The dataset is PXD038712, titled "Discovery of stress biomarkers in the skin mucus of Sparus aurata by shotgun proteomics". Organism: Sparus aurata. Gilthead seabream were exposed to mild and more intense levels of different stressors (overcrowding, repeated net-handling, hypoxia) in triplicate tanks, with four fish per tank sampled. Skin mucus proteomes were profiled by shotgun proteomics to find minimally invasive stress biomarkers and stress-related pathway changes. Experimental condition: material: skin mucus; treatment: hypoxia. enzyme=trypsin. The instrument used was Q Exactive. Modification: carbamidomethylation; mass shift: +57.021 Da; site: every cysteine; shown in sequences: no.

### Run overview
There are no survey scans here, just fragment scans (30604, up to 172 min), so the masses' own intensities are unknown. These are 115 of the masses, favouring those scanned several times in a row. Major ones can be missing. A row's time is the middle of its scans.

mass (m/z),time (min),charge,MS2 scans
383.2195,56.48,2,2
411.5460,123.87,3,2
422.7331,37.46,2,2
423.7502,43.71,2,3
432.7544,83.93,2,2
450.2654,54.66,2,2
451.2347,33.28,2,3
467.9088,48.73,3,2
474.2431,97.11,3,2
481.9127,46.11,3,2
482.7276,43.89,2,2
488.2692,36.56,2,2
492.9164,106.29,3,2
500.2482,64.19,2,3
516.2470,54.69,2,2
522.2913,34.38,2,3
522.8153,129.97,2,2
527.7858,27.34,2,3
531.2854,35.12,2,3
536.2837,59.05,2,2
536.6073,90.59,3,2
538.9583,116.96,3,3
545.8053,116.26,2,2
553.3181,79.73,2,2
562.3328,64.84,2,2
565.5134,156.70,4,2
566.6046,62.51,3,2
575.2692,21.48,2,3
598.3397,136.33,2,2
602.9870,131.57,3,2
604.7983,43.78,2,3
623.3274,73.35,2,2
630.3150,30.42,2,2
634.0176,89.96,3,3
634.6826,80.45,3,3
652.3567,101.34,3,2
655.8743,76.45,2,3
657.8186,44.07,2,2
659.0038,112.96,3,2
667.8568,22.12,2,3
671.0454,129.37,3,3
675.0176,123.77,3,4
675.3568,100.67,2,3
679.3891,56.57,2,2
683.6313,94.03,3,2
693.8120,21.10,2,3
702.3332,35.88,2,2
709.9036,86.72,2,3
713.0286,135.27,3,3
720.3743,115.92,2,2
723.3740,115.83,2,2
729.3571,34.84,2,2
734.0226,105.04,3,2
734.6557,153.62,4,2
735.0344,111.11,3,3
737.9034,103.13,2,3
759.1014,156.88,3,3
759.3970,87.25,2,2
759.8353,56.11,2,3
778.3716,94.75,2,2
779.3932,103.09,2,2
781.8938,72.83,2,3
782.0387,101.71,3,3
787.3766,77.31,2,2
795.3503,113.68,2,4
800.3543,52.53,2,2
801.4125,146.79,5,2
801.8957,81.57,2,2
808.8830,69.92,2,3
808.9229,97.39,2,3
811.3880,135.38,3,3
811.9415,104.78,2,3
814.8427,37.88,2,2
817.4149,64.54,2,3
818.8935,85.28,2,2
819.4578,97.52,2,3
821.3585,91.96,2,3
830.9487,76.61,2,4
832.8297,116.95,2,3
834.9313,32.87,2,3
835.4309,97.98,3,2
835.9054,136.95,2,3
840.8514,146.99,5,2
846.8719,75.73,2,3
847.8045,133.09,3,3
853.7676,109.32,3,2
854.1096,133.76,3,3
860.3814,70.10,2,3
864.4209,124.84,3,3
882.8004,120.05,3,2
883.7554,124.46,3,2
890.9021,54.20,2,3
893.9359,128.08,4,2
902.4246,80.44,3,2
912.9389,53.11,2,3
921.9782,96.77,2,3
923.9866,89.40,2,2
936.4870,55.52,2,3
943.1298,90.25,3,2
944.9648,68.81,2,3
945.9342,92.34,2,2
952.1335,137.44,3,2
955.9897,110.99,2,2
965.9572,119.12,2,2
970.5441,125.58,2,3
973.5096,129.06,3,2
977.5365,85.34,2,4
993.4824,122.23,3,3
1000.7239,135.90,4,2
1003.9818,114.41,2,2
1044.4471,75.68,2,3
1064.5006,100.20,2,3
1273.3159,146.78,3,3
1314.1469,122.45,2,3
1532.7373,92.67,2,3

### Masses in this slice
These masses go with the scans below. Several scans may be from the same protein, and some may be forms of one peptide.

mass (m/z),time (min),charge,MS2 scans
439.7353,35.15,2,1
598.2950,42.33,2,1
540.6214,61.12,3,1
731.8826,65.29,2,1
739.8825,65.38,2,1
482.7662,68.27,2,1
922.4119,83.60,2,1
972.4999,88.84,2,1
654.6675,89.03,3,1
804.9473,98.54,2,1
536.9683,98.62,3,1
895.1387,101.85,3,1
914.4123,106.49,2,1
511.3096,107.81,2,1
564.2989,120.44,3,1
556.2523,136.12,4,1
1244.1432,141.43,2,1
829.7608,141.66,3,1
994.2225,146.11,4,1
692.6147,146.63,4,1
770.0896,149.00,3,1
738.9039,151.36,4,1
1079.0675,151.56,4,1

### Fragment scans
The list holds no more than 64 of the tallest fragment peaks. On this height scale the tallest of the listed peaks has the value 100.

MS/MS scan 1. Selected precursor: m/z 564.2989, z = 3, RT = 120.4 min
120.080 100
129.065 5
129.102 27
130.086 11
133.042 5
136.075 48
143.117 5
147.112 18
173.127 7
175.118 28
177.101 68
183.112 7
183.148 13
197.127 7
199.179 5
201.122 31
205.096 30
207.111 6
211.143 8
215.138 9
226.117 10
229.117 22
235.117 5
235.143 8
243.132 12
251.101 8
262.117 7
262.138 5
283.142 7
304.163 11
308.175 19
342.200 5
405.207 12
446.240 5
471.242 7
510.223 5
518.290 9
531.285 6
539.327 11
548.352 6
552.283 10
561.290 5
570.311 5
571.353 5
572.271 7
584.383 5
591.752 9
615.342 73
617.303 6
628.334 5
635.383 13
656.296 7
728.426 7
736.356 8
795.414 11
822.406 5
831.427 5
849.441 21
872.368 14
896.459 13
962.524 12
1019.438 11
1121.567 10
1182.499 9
Ranking:
1) VEIEVPQTCSFIIR (secure, 99%)
Source protein: Vitellogenin domain-containing protein (apobb.1, A0A671W5I3)
Ions assigned: 175.118 y1 | 548.352 y4 | 635.383 y5 | 1121.567 y9 | 561.290 y9^2 | 229.117 b2 | 342.200 b3 | 471.242 b4 | 570.311 b5 | 795.414 b7 | 896.459 b8 | 552.283 y9-18^2 | 201.122 a2 | 120.080 Imm-F | 133.042 Imm-C(cam)
Apparently also in the isolation window: GFGFVYFTDHDAADK, 3+, precursor 563.92. Ions: 147.112 y1 | 205.096 b2 | 262.117 b3 | 262.138 y2 | 656.296 y6 | 872.368 y8 | 1019.438 y9 | 1182.499 y10

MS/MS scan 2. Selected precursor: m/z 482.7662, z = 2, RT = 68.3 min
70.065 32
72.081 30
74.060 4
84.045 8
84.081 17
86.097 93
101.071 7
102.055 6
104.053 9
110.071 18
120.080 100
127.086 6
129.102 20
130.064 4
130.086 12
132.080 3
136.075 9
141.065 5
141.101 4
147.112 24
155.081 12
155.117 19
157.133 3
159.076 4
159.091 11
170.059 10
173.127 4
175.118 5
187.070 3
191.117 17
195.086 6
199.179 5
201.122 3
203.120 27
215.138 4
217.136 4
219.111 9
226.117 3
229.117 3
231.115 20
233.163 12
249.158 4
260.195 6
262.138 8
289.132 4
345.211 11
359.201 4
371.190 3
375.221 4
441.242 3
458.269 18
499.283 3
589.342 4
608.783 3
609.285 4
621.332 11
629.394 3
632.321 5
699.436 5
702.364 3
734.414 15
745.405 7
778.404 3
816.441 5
Ranking:
1) FAIEQLDK picked at isotope +1 (probable, 85%)
Source protein: T-complex protein 1 subunit epsilon (CCT5, A0A671XH78)
Ions assigned: 147.112 y1 | 262.138 y2 | 375.221 y3 | 632.321 y5 | 745.405 y6 | 816.441 y7 | 219.111 b2 | 129.102 y1-18 | 130.086 y1-17 | 191.117 a2 | 371.190 internal IEQ | 84.045 Imm-E-18 | 84.081 Imm-K-17 | 86.097 Imm-L/I | 101.071 Imm-Q | 102.055 Imm-E | 120.080 Imm-F

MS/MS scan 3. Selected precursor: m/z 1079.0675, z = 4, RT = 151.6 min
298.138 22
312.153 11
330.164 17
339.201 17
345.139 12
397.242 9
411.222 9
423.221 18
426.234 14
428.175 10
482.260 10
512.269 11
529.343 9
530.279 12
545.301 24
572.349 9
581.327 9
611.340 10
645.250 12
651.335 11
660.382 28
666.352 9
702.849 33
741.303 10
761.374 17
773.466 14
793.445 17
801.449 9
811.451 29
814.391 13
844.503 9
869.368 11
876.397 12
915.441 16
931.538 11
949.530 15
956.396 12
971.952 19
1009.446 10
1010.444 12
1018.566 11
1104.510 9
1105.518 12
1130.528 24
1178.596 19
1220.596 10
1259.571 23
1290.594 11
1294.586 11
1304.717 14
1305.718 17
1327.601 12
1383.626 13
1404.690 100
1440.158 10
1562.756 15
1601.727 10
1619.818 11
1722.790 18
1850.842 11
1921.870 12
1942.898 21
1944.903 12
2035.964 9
Ranking:
1) VETLSPAIPEALAVSPVLTYQVLAQCGTPECSSAIMQILR (probable, 90%)
Source protein: Vitellogenin domain-containing protein (apobb.1, A0A671W5I3)
Ions assigned: 529.343 y4 | 660.382 y5 | 773.466 y6 | 844.503 y7 | 931.538 y8 | 1018.566 y9 | 1178.596 y10 | 1404.690 y12 | 702.849 y12^2 | 1562.756 y14 | 1722.790 y15 | 1850.842 y16 | 1921.870 y17 | 330.164 b3 | 530.279 b5 | 811.451 b8 | 312.153 b3-18 | 512.269 b5-18 | 793.445 b8-18 | 298.138 internal PEA | 397.242 internal SPVL | 411.222 internal AIPE | 482.260 internal PEALA | 581.327 internal PEALAV
Apparently also in the isolation window: GYEDYLQSPLQPLMDNLESQTYEVFEK, 3+, precursor 1079.50. Ions: 423.221 y3 | 651.335 y5 | 741.303 b6 | 814.391 y6 | 869.368 b7 | 915.441 y7 | 956.396 b8 | 1130.528 y9 | 1259.571 y10 | 1294.586 b11 | 1601.727 y13 | 1942.898 y16

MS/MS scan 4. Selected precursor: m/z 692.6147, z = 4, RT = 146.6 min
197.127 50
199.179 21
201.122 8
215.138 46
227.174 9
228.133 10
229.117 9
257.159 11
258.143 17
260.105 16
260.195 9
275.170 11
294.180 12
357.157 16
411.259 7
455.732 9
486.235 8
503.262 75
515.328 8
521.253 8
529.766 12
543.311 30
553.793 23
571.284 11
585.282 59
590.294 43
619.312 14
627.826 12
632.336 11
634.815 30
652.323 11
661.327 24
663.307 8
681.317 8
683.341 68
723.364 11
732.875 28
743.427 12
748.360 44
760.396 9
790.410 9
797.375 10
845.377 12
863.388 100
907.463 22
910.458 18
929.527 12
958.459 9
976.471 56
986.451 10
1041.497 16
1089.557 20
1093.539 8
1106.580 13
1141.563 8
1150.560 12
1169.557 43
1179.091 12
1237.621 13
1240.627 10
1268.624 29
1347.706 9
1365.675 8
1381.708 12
Ranking:
1) LTPVPEEGREVLMQVLLDSASPMQK (probable, 90%)
Source protein: Vitellogenin domain-containing protein (apobb.1, A0A671W5I3)
Ions assigned: 275.170 y2 | 503.262 y4 | 590.294 y5 | 661.327 y6 | 748.360 y7 | 863.388 y8 | 976.471 y9 | 1089.557 y10 | 1179.091 y21^2 | 215.138 b2 | 411.259 b4 | 790.410 b14^2 | 257.159 y2-18 | 258.143 y2-17 | 486.235 y4-17 | 845.377 y8-18 | 958.459 y9-18 | 197.127 b2-18 | 294.180 b3-18 | 199.179 internal LL-28 | 201.122 internal EV-28 | 227.174 internal LL | 228.133 internal QV | 229.117 internal EV | 260.105 internal MQ | 357.157 internal PMQ

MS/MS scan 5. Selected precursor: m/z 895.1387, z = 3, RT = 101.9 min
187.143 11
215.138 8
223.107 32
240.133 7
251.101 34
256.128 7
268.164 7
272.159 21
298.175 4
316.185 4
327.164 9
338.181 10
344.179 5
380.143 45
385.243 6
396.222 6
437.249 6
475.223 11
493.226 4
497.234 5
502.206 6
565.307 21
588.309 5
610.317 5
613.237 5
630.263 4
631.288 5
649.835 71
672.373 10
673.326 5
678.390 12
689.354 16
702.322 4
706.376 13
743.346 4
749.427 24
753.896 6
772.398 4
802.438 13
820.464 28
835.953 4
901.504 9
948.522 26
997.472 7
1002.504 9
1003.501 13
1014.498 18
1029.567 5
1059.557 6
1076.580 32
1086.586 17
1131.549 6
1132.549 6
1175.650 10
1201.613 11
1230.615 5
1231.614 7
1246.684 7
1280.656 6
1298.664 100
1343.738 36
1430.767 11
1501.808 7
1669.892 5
Ranking:
1) TAVIQCVNQPAASPAVQQAAIQVYR (secure, 99%)
Source protein: Vitellogenin domain-containing protein (apobb.1, A0A671W5I3)
Ions assigned: 338.181 y2 | 437.249 y3 | 565.307 y4 | 678.390 y5 | 749.427 y6 | 820.464 y7 | 948.522 y8 | 1076.580 y9 | 1175.650 y10 | 1246.684 y11 | 1343.738 y12 | 672.373 y12^2 | 1430.767 y13 | 1501.808 y14 | 1669.892 y16 | 272.159 b3 | 385.243 b4 | 673.326 b6 | 772.398 b7 | 1014.498 b9 | 1059.557 y9-17 | 997.472 b9-17 | 240.133 internal PAA | 256.128 internal ASP | 268.164 internal PAV | 327.164 internal PAAS | 396.222 internal PAVQ | 502.206 internal QCVN

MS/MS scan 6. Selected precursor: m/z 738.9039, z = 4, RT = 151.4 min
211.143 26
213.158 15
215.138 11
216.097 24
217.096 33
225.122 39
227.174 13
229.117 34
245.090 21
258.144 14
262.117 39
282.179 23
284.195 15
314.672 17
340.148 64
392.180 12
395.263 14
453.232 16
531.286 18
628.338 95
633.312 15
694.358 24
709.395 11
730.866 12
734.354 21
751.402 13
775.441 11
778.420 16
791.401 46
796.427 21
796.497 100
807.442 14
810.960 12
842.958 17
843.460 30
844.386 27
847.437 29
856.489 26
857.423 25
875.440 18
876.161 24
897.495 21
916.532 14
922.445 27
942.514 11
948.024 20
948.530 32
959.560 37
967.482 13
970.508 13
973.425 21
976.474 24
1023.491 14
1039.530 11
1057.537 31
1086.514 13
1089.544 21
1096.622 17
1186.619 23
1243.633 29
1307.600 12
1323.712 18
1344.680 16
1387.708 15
Ranking:
1) FNPIRDNISPLALISGM(+15.99)HYPLAQLVR picked at isotope +1 (probable, 90%)
Source protein: Vitellogenin domain-containing protein (apobb.1, A0A671W5I3)
Ions assigned: 796.497 y7 | 959.560 y8 | 1096.622 y9 | 1387.708 y12 | 694.358 y12^2 | 807.442 y14^2 | 842.958 y15^2 | 948.024 y17^2 | 897.495 y24^3 | 262.117 b2 | 857.423 b7 | 970.508 b8 | 1057.537 b9 | 1323.712 y12-64 | 775.441 y14-64^2 | 810.960 y15-64^2 | 245.090 b2-17 | 1039.530 b9-18 | 942.514 a8 | 258.144 internal ISG | 282.179 internal PLA | 395.263 internal PLAL | 709.395 internal PIRDNI | 843.460 y15^2 13C | 948.530 y17^2 13C

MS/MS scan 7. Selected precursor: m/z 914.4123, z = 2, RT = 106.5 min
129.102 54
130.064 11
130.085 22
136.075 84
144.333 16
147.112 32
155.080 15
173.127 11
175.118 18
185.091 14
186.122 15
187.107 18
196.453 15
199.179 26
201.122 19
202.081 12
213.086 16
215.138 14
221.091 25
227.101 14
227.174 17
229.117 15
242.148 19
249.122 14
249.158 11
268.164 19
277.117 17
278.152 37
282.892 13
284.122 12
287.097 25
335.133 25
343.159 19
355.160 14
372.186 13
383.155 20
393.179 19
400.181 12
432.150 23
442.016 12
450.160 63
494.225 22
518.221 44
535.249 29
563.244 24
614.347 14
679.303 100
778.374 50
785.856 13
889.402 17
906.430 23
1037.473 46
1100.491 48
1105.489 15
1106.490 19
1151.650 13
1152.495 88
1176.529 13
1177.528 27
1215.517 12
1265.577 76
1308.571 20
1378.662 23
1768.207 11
Ranking:
1) YGNDLLDMQVGQTDMK (secure, 99%)
Source protein: Vitellogenin domain-containing protein (apobb.1, A0A671W5I3)
Ions assigned: 147.112 y1 | 278.152 y2 | 393.179 y3 | 494.225 y4 | 679.303 y6 | 778.374 y7 | 906.430 y8 | 1037.473 y9 | 1152.495 y10 | 1265.577 y11 | 1378.662 y12 | 221.091 b2 | 335.133 b3 | 450.160 b4 | 563.244 b5 | 129.102 y1-18 | 130.085 y1-17 | 889.402 y8-17 | 432.150 b4-18 | 535.249 a5 | 199.179 internal LL-28 | 201.122 internal DL-28 | 227.174 internal LL | 229.117 internal DL | 287.097 internal GND | 343.159 internal NDL | 400.181 internal GNDL | 136.075 Imm-Y

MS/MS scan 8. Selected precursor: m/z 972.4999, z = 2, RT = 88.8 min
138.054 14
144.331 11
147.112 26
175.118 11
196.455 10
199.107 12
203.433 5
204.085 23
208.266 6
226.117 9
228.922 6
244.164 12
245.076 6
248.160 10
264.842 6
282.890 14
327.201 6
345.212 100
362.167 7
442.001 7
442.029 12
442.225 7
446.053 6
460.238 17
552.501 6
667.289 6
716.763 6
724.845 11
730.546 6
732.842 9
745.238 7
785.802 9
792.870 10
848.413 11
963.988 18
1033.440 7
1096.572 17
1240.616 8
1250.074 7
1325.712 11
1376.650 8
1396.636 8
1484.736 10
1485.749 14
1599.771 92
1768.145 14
Ranking:
1) IRDALQGNEVGSIMDPTK (probable, 90%)
Source protein: Vitellogenin domain-containing protein (apobb.1, A0A671W5I3)
Ions assigned: 147.112 y1 | 248.160 y2 | 345.212 y3 | 460.238 y4 | 848.413 y8 | 1096.572 b10 | 1240.616 b12 | 1484.736 b14 | 1599.771 b15 | 327.201 y3-18 | 442.225 y4-18 | 963.988 parent-17^2 | 199.107 internal PT | 1485.749 b14 13C

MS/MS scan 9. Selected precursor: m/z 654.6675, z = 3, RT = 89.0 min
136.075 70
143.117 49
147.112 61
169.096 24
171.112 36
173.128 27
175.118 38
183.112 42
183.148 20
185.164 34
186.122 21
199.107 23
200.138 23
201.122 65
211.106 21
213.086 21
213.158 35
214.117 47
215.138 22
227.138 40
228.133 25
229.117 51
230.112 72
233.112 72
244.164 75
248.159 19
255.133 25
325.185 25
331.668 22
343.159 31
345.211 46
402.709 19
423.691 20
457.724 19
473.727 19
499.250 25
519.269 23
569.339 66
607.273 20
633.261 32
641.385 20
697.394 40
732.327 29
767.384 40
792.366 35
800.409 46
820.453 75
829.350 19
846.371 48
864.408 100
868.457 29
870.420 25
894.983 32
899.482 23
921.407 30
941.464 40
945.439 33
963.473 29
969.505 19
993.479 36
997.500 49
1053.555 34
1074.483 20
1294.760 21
Ranking:
1) IRDALQGNEVGSIM(+15.99)DPTK picked at isotope +2 (secure, 99%)
Source protein: Vitellogenin domain-containing protein (apobb.1, A0A671W5I3)
Ions assigned: 147.112 y1 | 248.159 y2 | 345.211 y3 | 607.273 y5 | 864.408 y8 | 963.473 y9 | 569.339 b5 | 697.394 b6 | 868.457 b8 | 997.500 b9 | 499.250 b9^2 | 800.409 y8-64 | 899.482 y9-64 | 473.727 y9-17^2 | 969.505 a9 | 343.159 internal NEV

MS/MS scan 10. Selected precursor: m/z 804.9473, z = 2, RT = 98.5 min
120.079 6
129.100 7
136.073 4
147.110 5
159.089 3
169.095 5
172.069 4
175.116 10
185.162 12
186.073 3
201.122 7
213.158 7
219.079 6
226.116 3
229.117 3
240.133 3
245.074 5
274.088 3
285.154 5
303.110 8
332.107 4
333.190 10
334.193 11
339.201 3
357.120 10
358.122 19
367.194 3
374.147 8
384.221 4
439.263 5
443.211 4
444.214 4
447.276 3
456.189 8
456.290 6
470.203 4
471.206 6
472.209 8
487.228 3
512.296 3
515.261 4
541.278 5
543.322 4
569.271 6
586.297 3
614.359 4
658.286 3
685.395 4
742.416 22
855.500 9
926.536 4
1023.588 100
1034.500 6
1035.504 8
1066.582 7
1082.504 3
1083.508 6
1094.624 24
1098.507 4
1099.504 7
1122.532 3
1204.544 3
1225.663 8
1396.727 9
Ranking:
1) VIGNMAPALGAASPALR (secure, 99%)
Source protein: Vitellogenin domain-containing protein (apobb.1, A0A671W5I3)
Ions assigned: 175.116 y1 | 456.290 y4 | 543.322 y5 | 614.359 y6 | 685.395 y7 | 742.416 y8 | 855.500 y9 | 926.536 y10 | 1023.588 y11 | 512.296 y11^2 | 1094.624 y12 | 1225.663 y13 | 1396.727 y15 | 213.158 b2 | 384.221 b4 | 515.261 b5 | 586.297 b6 | 439.263 y4-17 | 367.194 b4-17 | 569.271 b6-17 | 185.162 a2 | 169.095 internal AP | 172.069 internal GN | 240.133 internal APA | 285.154 internal IGN | 303.110 internal GNM | 339.201 internal PALG | 374.147 internal GNMA

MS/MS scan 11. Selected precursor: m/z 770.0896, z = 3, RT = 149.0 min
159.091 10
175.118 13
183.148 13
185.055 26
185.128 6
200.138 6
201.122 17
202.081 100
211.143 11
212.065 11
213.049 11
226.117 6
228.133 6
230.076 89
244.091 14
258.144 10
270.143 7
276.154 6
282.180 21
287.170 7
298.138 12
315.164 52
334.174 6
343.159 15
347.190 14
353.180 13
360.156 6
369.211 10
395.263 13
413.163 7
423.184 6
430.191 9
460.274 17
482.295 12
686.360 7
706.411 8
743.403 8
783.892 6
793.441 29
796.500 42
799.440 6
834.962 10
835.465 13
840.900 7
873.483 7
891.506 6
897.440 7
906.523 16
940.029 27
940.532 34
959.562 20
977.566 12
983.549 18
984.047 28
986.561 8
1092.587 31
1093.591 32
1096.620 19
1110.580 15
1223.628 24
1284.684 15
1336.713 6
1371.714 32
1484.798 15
Ranking:
1) DNISPLALISGMHYPLAQLVR (secure, 99%)
Source protein: Vitellogenin domain-containing protein (apobb.1, A0A671W5I3)
Ions assigned: 175.118 y1 | 796.500 y7 | 959.562 y8 | 1096.620 y9 | 1284.684 y11 | 1371.714 y12 | 686.360 y12^2 | 1484.798 y13 | 799.440 y14^2 | 834.962 y15^2 | 891.506 y16^2 | 940.029 y17^2 | 983.549 y18^2 | 230.076 b2 | 343.159 b3 | 430.191 b4 | 212.065 b2-18 | 213.049 b2-17 | 413.163 b4-17 | 202.081 a2 | 315.164 a3 | 183.148 internal PL-28 | 185.128 internal LA | 200.138 internal NI-28 | 201.122 internal IS | 211.143 internal PL | 228.133 internal NI | 258.144 internal ISG | 282.180 internal PLA | 369.211 internal SPLA | 395.263 internal PLAL | 835.465 y15^2 13C | 940.532 y17^2 13C | 984.047 y18^2 13C

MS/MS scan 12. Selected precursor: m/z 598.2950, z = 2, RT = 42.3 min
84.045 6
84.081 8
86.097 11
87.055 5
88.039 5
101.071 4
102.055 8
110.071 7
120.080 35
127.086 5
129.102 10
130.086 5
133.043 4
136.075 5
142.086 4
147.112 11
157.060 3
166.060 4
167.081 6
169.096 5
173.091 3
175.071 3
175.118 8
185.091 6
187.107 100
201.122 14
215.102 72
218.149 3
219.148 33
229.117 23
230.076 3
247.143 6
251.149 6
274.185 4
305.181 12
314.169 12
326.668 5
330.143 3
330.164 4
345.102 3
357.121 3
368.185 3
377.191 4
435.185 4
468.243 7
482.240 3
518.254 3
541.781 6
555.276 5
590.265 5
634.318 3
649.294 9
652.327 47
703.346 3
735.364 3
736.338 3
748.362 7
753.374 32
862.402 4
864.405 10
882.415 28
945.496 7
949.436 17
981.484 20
Ranking:
1) DVVETPSYSAK (secure, 99%)
Source protein: Vitellogenin domain-containing protein (apobb.1, A0A671W5I3)
Ions assigned: 147.112 y1 | 218.149 y2 | 305.181 y3 | 468.243 y4 | 555.276 y5 | 652.327 y6 | 326.668 y6^2 | 753.374 y7 | 377.191 y7^2 | 882.415 y8 | 981.484 y9 | 215.102 b2 | 314.169 b3 | 129.102 y1-18 | 130.086 y1-17 | 201.122 y2-17 | 634.318 y6-18 | 735.364 y7-18 | 368.185 y7-18^2 | 864.405 y8-18 | 482.240 y9-18^2 | 88.039 a1 | 187.107 a2 | 167.081 internal PS-18 | 185.091 internal PS | 229.117 internal VE | 330.164 internal VET | 435.185 internal PSYS | 84.045 Imm-E-18 | 84.081 Imm-K-17 | 102.055 Imm-E | 136.075 Imm-Y

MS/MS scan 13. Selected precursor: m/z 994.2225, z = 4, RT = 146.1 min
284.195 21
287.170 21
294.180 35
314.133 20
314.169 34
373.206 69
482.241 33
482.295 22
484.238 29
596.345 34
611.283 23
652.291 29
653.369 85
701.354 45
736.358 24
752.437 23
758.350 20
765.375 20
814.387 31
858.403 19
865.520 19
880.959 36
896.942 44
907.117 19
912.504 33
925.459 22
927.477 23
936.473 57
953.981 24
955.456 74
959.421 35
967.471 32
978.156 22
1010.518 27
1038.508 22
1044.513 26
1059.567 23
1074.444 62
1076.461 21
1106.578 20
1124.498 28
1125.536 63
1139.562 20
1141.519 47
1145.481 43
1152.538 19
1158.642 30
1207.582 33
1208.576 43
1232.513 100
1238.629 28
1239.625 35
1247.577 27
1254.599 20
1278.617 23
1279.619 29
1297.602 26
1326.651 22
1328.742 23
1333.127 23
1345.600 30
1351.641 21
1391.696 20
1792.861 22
Ranking:
1) IEATSPFGLNIALEHTGMTGINTEEISADSNFEGMFK picked at isotope +2 (uncertain, 60%)
2) IEATSPFGLN(+0.98)IALEHTGMTGINTEEISADSNFEGMFK picked at isotope +1 (outside chance, 15%)
3) IEATSPFGLNIALEHTGMTGIN(+0.98)TEEISADSNFEGMFK picked at isotope +1 (outside chance, 15%)
The extra dalton could be deamidation or an isotope peak.
Source protein: Vitellogenin domain-containing protein (apobb.1, A0A671W5I3)
Ions assigned (best match): 294.180 y2 | 482.241 y4 | 611.283 y5 | 758.350 y6 | 959.421 y8 | 1074.444 y9 | 1145.481 y10 | 1232.513 y11 | 1345.600 y12 | 314.169 b3 | 484.238 b5-18

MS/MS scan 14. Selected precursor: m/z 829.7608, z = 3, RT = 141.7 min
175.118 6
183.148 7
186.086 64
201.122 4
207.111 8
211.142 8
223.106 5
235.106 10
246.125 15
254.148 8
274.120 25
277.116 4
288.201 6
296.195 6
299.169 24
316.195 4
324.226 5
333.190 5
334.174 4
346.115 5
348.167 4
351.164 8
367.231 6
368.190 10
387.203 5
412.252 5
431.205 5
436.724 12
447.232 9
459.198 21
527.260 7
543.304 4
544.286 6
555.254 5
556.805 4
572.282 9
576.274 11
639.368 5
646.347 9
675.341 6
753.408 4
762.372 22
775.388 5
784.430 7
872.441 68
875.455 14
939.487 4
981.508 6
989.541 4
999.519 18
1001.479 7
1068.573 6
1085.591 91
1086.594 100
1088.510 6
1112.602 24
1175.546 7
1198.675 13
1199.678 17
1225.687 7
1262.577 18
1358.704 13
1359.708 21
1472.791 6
Ranking:
1) SFVISHITNILSSSEPETQELR (secure, 99%)
Source protein: Vitellogenin domain-containing protein (apobb.1, A0A671W5I3)
Ions assigned: 175.118 y1 | 288.201 y2 | 646.347 y5 | 775.388 y6 | 872.441 y7 | 436.724 y7^2 | 1001.479 y8 | 1088.510 y9 | 1175.546 y10 | 1262.577 y11 | 235.106 b2 | 334.174 b3 | 784.430 b7 | 999.519 b9 | 1112.602 b10 | 556.805 b10^2 | 1225.687 b11 | 981.508 b9-18 | 207.111 a2

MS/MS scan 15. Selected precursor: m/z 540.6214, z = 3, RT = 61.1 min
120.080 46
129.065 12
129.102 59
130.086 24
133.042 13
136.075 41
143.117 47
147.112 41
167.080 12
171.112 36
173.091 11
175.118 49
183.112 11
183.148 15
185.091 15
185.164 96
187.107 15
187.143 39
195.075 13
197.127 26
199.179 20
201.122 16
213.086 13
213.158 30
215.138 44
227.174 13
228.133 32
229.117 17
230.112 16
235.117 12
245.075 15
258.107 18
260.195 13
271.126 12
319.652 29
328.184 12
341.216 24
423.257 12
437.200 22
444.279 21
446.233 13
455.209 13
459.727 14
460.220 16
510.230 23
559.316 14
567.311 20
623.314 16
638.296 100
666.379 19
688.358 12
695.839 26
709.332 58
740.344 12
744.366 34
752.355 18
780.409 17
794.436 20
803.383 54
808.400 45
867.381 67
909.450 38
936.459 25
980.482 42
Ranking:
1) QELTLVQVAPHNDR (secure, 99%)
Source protein: Vitellogenin domain-containing protein (apobb.1, A0A671W5I3)
Ions assigned: 175.118 y1 | 271.126 y4^2 | 638.296 y5 | 319.652 y5^2 | 709.332 y6 | 808.400 y7 | 936.459 y8 | 258.107 b2 | 459.727 y8-18^2 | 460.220 y8-17^2 | 455.209 b4-17 | 567.311 b5-18 | 666.379 b6-18 | 794.436 b7-18 | 230.112 a2 | 341.216 internal LVQ
Apparently also in the isolation window: VLDELTM(+15.99)SR, 2+, precursor 540.28. Ions: 213.158 b2 | 328.184 b3 | 510.230 y4 | 623.314 y5 | 752.355 y6 | 867.381 y7

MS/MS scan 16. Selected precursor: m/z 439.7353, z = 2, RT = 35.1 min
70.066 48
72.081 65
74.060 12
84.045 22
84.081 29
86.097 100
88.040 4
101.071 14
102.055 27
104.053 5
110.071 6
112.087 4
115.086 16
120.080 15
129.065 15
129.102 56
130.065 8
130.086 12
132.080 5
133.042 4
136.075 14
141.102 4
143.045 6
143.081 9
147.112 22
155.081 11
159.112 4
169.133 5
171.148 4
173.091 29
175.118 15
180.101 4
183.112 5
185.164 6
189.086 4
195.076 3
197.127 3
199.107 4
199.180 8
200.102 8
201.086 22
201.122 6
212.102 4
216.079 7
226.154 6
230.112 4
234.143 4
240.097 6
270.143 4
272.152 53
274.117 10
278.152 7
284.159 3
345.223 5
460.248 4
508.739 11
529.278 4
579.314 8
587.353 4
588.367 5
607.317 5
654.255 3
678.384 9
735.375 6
Ranking:
1) AEVSTLMK (probable, 95%)
Source protein: Vitellogenin domain-containing protein (apobb.1, A0A671W5I3)
Ions assigned: 147.112 y1 | 278.152 y2 | 579.314 y5 | 678.384 y6 | 201.086 b2 | 129.102 y1-18 | 130.086 y1-17 | 173.091 a2 | 72.081 Imm-V | 74.060 Imm-T | 84.045 Imm-E-18 | 84.081 Imm-K-17 | 86.097 Imm-L/I | 102.055 Imm-E | 104.053 Imm-M

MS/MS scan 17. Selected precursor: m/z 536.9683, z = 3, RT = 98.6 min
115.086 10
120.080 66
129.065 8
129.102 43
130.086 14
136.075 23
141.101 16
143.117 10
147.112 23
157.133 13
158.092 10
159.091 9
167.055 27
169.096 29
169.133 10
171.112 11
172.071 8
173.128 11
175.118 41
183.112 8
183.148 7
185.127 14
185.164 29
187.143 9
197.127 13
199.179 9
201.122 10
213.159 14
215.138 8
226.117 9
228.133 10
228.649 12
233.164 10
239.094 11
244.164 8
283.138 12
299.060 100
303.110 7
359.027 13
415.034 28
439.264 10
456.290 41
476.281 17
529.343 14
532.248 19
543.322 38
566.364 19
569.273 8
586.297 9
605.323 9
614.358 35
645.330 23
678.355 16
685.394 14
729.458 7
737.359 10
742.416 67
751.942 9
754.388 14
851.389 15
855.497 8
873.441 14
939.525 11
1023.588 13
The same neutral mass as scan 10, at another charge and at about the same time. The peaks in common include scan 10's y1, y4, y5, y6, y7, y8, y9 and y11.
Ranking:
1) VIGNMAPALGAASPALR (secure, 99%)
Source protein: Vitellogenin domain-containing protein (apobb.1, A0A671W5I3)
Ions assigned: 175.118 y1 | 456.290 y4 | 228.649 y4^2 | 543.322 y5 | 614.358 y6 | 685.394 y7 | 742.416 y8 | 855.497 y9 | 1023.588 y11 | 213.159 b2 | 586.297 b6 | 754.388 b8 | 158.092 y1-17 | 439.264 y4-17 | 569.273 b6-17 | 737.359 b8-17 | 185.164 a2 | 303.110 internal GNM

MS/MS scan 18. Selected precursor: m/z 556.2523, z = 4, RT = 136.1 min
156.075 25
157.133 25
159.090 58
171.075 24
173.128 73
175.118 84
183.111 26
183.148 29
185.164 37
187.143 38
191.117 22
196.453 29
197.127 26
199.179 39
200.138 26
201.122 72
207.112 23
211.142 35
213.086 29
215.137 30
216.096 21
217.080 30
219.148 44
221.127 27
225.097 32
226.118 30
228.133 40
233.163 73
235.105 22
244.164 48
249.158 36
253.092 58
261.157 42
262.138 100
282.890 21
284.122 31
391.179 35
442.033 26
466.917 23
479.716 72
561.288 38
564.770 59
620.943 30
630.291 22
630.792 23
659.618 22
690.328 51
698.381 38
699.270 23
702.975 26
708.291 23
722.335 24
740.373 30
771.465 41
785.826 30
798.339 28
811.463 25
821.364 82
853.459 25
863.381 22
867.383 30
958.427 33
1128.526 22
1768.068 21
Ranking:
1) VFDHSETFMGLHMEAVEDK (secure, 99%)
Source protein: Vitellogenin domain-containing protein (apobb.1, A0A671W5I3)
Ions assigned: 262.138 y2 | 391.179 y3 | 561.288 y5 | 690.328 y6 | 821.364 y7 | 958.427 y8 | 479.716 y8^2 | 1128.526 y10 | 564.770 y10^2 | 630.291 y11^2 | 620.943 y16^3 | 798.339 b7-18 | 219.148 a2 | 630.792 y11^2 13C

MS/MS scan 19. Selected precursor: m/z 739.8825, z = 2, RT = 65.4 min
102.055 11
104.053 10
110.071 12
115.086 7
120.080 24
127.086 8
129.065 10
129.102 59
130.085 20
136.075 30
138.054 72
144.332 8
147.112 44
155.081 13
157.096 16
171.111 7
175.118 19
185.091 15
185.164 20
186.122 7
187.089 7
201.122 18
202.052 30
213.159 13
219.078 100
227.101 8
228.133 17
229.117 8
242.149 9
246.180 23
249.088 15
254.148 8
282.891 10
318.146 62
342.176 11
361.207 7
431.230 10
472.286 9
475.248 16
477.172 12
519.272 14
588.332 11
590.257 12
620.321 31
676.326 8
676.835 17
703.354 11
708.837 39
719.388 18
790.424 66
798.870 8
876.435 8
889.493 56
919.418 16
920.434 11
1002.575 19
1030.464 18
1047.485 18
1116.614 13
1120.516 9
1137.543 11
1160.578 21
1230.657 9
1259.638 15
Ranking:
1) M(+15.99)TNNLVAVTGSEVK (secure, 99%)
Source protein: Vitellogenin domain-containing protein (apobb.1, A0A671W5I3)
Ions assigned: 147.112 y1 | 246.180 y2 | 519.272 y5 | 620.321 y6 | 719.388 y7 | 790.424 y8 | 889.493 y9 | 1002.575 y10 | 1116.614 y11 | 1230.657 y12 | 249.088 b2 | 477.172 b4 | 590.257 b5 | 129.102 y1-18 | 130.085 y1-17 | 185.091 b2-64 | 342.176 internal NNL | 102.055 Imm-E | 104.053 Imm-M

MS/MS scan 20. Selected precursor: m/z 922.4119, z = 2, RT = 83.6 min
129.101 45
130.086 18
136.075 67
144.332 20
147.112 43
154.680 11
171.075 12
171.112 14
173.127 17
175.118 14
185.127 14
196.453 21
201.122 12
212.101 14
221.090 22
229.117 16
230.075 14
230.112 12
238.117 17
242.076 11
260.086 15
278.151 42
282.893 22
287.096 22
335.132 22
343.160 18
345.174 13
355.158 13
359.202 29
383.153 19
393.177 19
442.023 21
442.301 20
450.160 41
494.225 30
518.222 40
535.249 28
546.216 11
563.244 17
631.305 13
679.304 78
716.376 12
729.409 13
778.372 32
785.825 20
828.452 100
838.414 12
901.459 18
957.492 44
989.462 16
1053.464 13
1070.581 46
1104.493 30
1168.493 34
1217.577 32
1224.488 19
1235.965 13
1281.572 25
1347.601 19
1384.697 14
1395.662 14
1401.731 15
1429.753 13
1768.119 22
Against scan 7, the neutral mass is about 16.00 Da heavier. Recurring here: scan 7's b4, b5, y1, y2, y3, y4, y6 and y7. Moved by the same mass: that scan's y9 to 1053.464, y10 to 1168.493, y11 to 1281.572.
Ranking:
1) YGNDLLDM(+15.99)QVGQTDMK (secure, 99%)
Source protein: Vitellogenin domain-containing protein (apobb.1, A0A671W5I3)
Ions assigned: 147.112 y1 | 278.151 y2 | 393.177 y3 | 494.225 y4 | 679.304 y6 | 778.372 y7 | 1053.464 y9 | 1168.493 y10 | 1281.572 y11 | 221.090 b2 | 335.132 b3 | 450.160 b4 | 563.244 b5 | 129.101 y1-18 | 130.086 y1-17 | 989.462 y9-64 | 1104.493 y10-64 | 1217.577 y11-64 | 546.216 b5-17 | 535.249 a5 | 287.096 internal GND | 343.160 internal NDL | 136.075 Imm-Y

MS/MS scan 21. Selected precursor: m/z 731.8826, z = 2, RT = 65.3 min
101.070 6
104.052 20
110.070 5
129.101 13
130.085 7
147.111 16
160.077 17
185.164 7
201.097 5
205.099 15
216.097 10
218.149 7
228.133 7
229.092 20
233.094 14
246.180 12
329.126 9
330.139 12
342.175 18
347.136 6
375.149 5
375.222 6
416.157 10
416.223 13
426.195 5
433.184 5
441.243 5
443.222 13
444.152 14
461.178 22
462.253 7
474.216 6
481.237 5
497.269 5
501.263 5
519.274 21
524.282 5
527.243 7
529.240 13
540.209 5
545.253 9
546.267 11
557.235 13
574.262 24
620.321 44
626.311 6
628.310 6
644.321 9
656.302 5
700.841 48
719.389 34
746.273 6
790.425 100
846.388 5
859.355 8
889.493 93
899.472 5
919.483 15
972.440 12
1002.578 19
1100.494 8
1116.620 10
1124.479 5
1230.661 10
Relative to scan 19, the neutral mass is about 16.00 Da lighter. Shared peaks include that scan's y5, y6, y7, y8, y9, y10, y11 and y12. Shifted by that mass: scan 19's b2 to 233.094, b4 to 461.178, b5 to 574.262.
Ranking:
1) MTNNLVAVTGSEVK (secure, 99%)
Source protein: Vitellogenin domain-containing protein (apobb.1, A0A671W5I3)
Ions assigned: 147.111 y1 | 246.180 y2 | 375.222 y3 | 462.253 y4 | 519.274 y5 | 620.321 y6 | 719.389 y7 | 790.425 y8 | 889.493 y9 | 1002.578 y10 | 1116.620 y11 | 1230.661 y12 | 233.094 b2 | 347.136 b3 | 461.178 b4 | 574.262 b5 | 129.101 y1-18 | 130.085 y1-17 | 501.263 y5-18 | 329.126 b3-18 | 444.152 b4-17 | 557.235 b5-17 | 656.302 b6-17 | 205.099 a2 | 433.184 a4 | 546.267 a5 | 201.097 internal NN-28 | 216.097 internal TN | 228.133 internal NL | 229.092 internal NN | 330.139 internal TNN | 342.175 internal NNL | 375.149 internal TGSE | 441.243 internal NNLV | 443.222 internal TNNL | 104.052 Imm-M

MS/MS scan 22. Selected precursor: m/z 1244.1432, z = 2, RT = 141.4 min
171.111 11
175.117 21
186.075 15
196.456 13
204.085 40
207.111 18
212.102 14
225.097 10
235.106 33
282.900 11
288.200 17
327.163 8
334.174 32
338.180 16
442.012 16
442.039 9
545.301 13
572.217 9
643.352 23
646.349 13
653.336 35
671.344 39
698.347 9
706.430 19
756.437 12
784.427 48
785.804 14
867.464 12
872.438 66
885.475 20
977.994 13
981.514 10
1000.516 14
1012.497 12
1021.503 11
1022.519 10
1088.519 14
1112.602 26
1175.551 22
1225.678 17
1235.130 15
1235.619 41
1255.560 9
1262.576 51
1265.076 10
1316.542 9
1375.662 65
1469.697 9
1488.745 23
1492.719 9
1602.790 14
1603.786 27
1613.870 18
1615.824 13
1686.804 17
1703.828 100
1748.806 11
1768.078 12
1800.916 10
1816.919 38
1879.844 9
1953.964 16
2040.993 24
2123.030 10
Same neutral mass as scan 14, at another charge and at about the same time. The peaks in common include scan 14's b11, y1, y2, y5, y7, y9, y10 and y11.
Ranking:
1) SFVISHITNILSSSEPETQELR (secure, 99%)
Source protein: Vitellogenin domain-containing protein (apobb.1, A0A671W5I3)
Ions assigned: 175.117 y1 | 288.200 y2 | 545.301 y4 | 646.349 y5 | 872.438 y7 | 1088.519 y9 | 1175.551 y10 | 1262.576 y11 | 1375.662 y12 | 1488.745 y13 | 1602.790 y14 | 1703.828 y15 | 1816.919 y16 | 1953.964 y17 | 2040.993 y18 | 235.106 b2 | 334.174 b3 | 671.344 b6 | 784.427 b7 | 885.475 b8 | 1112.602 b10 | 1225.678 b11 | 1615.824 b15 | 1686.804 y15-17 | 1012.497 y18-17^2 | 653.336 b6-18 | 867.464 b8-18 | 981.514 b9-18 | 207.111 a2 | 643.352 a6 | 756.437 a7 | 1235.130 parent-18^2 | 1235.619 parent-17^2 | 225.097 internal SH | 338.180 internal ISH | 1603.786 y14 13C

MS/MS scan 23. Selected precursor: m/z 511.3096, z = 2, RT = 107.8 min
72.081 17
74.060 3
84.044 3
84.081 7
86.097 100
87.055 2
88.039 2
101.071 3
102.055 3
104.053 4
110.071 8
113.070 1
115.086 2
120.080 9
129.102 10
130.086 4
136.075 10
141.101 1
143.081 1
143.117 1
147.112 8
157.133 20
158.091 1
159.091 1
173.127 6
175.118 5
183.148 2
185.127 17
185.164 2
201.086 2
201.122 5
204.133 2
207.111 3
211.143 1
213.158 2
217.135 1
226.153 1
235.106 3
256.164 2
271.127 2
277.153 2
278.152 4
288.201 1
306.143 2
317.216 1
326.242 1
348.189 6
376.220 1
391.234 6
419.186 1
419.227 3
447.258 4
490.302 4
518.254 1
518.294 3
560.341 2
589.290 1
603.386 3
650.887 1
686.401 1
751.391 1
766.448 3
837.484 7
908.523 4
Ranking:
1) IAAYLVLMK (secure, 99%)
Source protein: Vitellogenin domain-containing protein (apobb.1, A0A671W5I3)
Ions assigned: 147.112 y1 | 278.152 y2 | 391.234 y3 | 490.302 y4 | 603.386 y5 | 766.448 y6 | 837.484 y7 | 908.523 y8 | 185.127 b2 | 256.164 b3 | 419.227 b4 | 129.102 y1-18 | 130.086 y1-17 | 157.133 a2 | 115.086 internal AA-28 | 143.081 internal AA | 185.164 internal LV-28 | 207.111 internal AY-28 | 213.158 internal LV | 235.106 internal AY | 277.153 internal YL | 306.143 internal AAY | 326.242 internal LVL | 348.189 internal AYL | 376.220 internal YLV | 447.258 internal AYLV | 72.081 Imm-V | 84.081 Imm-K-17 | 86.097 Imm-L/I | 104.053 Imm-M | 136.075 Imm-Y

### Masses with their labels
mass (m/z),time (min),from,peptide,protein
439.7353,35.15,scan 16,AEVSTLMK,apobb.1
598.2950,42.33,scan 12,DVVETPSYSAK,apobb.1
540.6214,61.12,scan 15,QELTLVQVAPHNDR,apobb.1
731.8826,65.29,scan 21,MTNNLVAVTGSEVK,apobb.1
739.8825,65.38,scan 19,M(+15.99)TNNLVAVTGSEVK,apobb.1
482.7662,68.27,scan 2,FAIEQLDK picked at isotope +1,CCT5
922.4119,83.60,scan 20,YGNDLLDM(+15.99)QVGQTDMK,apobb.1
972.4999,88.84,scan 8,IRDALQGNEVGSIMDPTK,apobb.1
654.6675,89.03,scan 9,IRDALQGNEVGSIM(+15.99)DPTK picked at isotope +2,apobb.1
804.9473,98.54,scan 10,VIGNMAPALGAASPALR,apobb.1
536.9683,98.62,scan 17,VIGNMAPALGAASPALR,apobb.1
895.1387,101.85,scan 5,TAVIQCVNQPAASPAVQQAAIQVYR,apobb.1
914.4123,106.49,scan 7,YGNDLLDMQVGQTDMK,apobb.1
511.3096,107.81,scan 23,IAAYLVLMK,apobb.1
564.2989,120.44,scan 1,VEIEVPQTCSFIIR,apobb.1
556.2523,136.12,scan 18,VFDHSETFMGLHMEAVEDK,apobb.1
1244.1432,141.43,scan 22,SFVISHITNILSSSEPETQELR,apobb.1
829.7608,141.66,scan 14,SFVISHITNILSSSEPETQELR,apobb.1
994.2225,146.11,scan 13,IEATSPFGLNIALEHTGMTGINTEEISADSNFEGMFK picked at isotope +2 (uncertain),apobb.1
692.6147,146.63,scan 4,LTPVPEEGREVLMQVLLDSASPMQK,apobb.1
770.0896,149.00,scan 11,DNISPLALISGMHYPLAQLVR,apobb.1
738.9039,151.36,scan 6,FNPIRDNISPLALISGM(+15.99)HYPLAQLVR picked at isotope +1,apobb.1
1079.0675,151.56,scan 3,VETLSPAIPEALAVSPVLTYQVLAQCGTPECSSAIMQILR,apobb.1

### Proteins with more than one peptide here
- Scans 1, 3, 4, 5, 6, 7, 8, 9, 10, 11, 12, 13, 14, 15, 16, 17, 18, 19, 20, 21, 22 and 23: 17 peptides of Vitellogenin domain-containing protein (apobb.1, A0A671W5I3). These scans cover residues 56-69, 188-213, 257-289, 332-371, 462-528, 530-538, 562-583, 586-603, 898-911, 1160-1175, 1276-1283, 1298-1308 and 1373-1409 of its 3765 residues.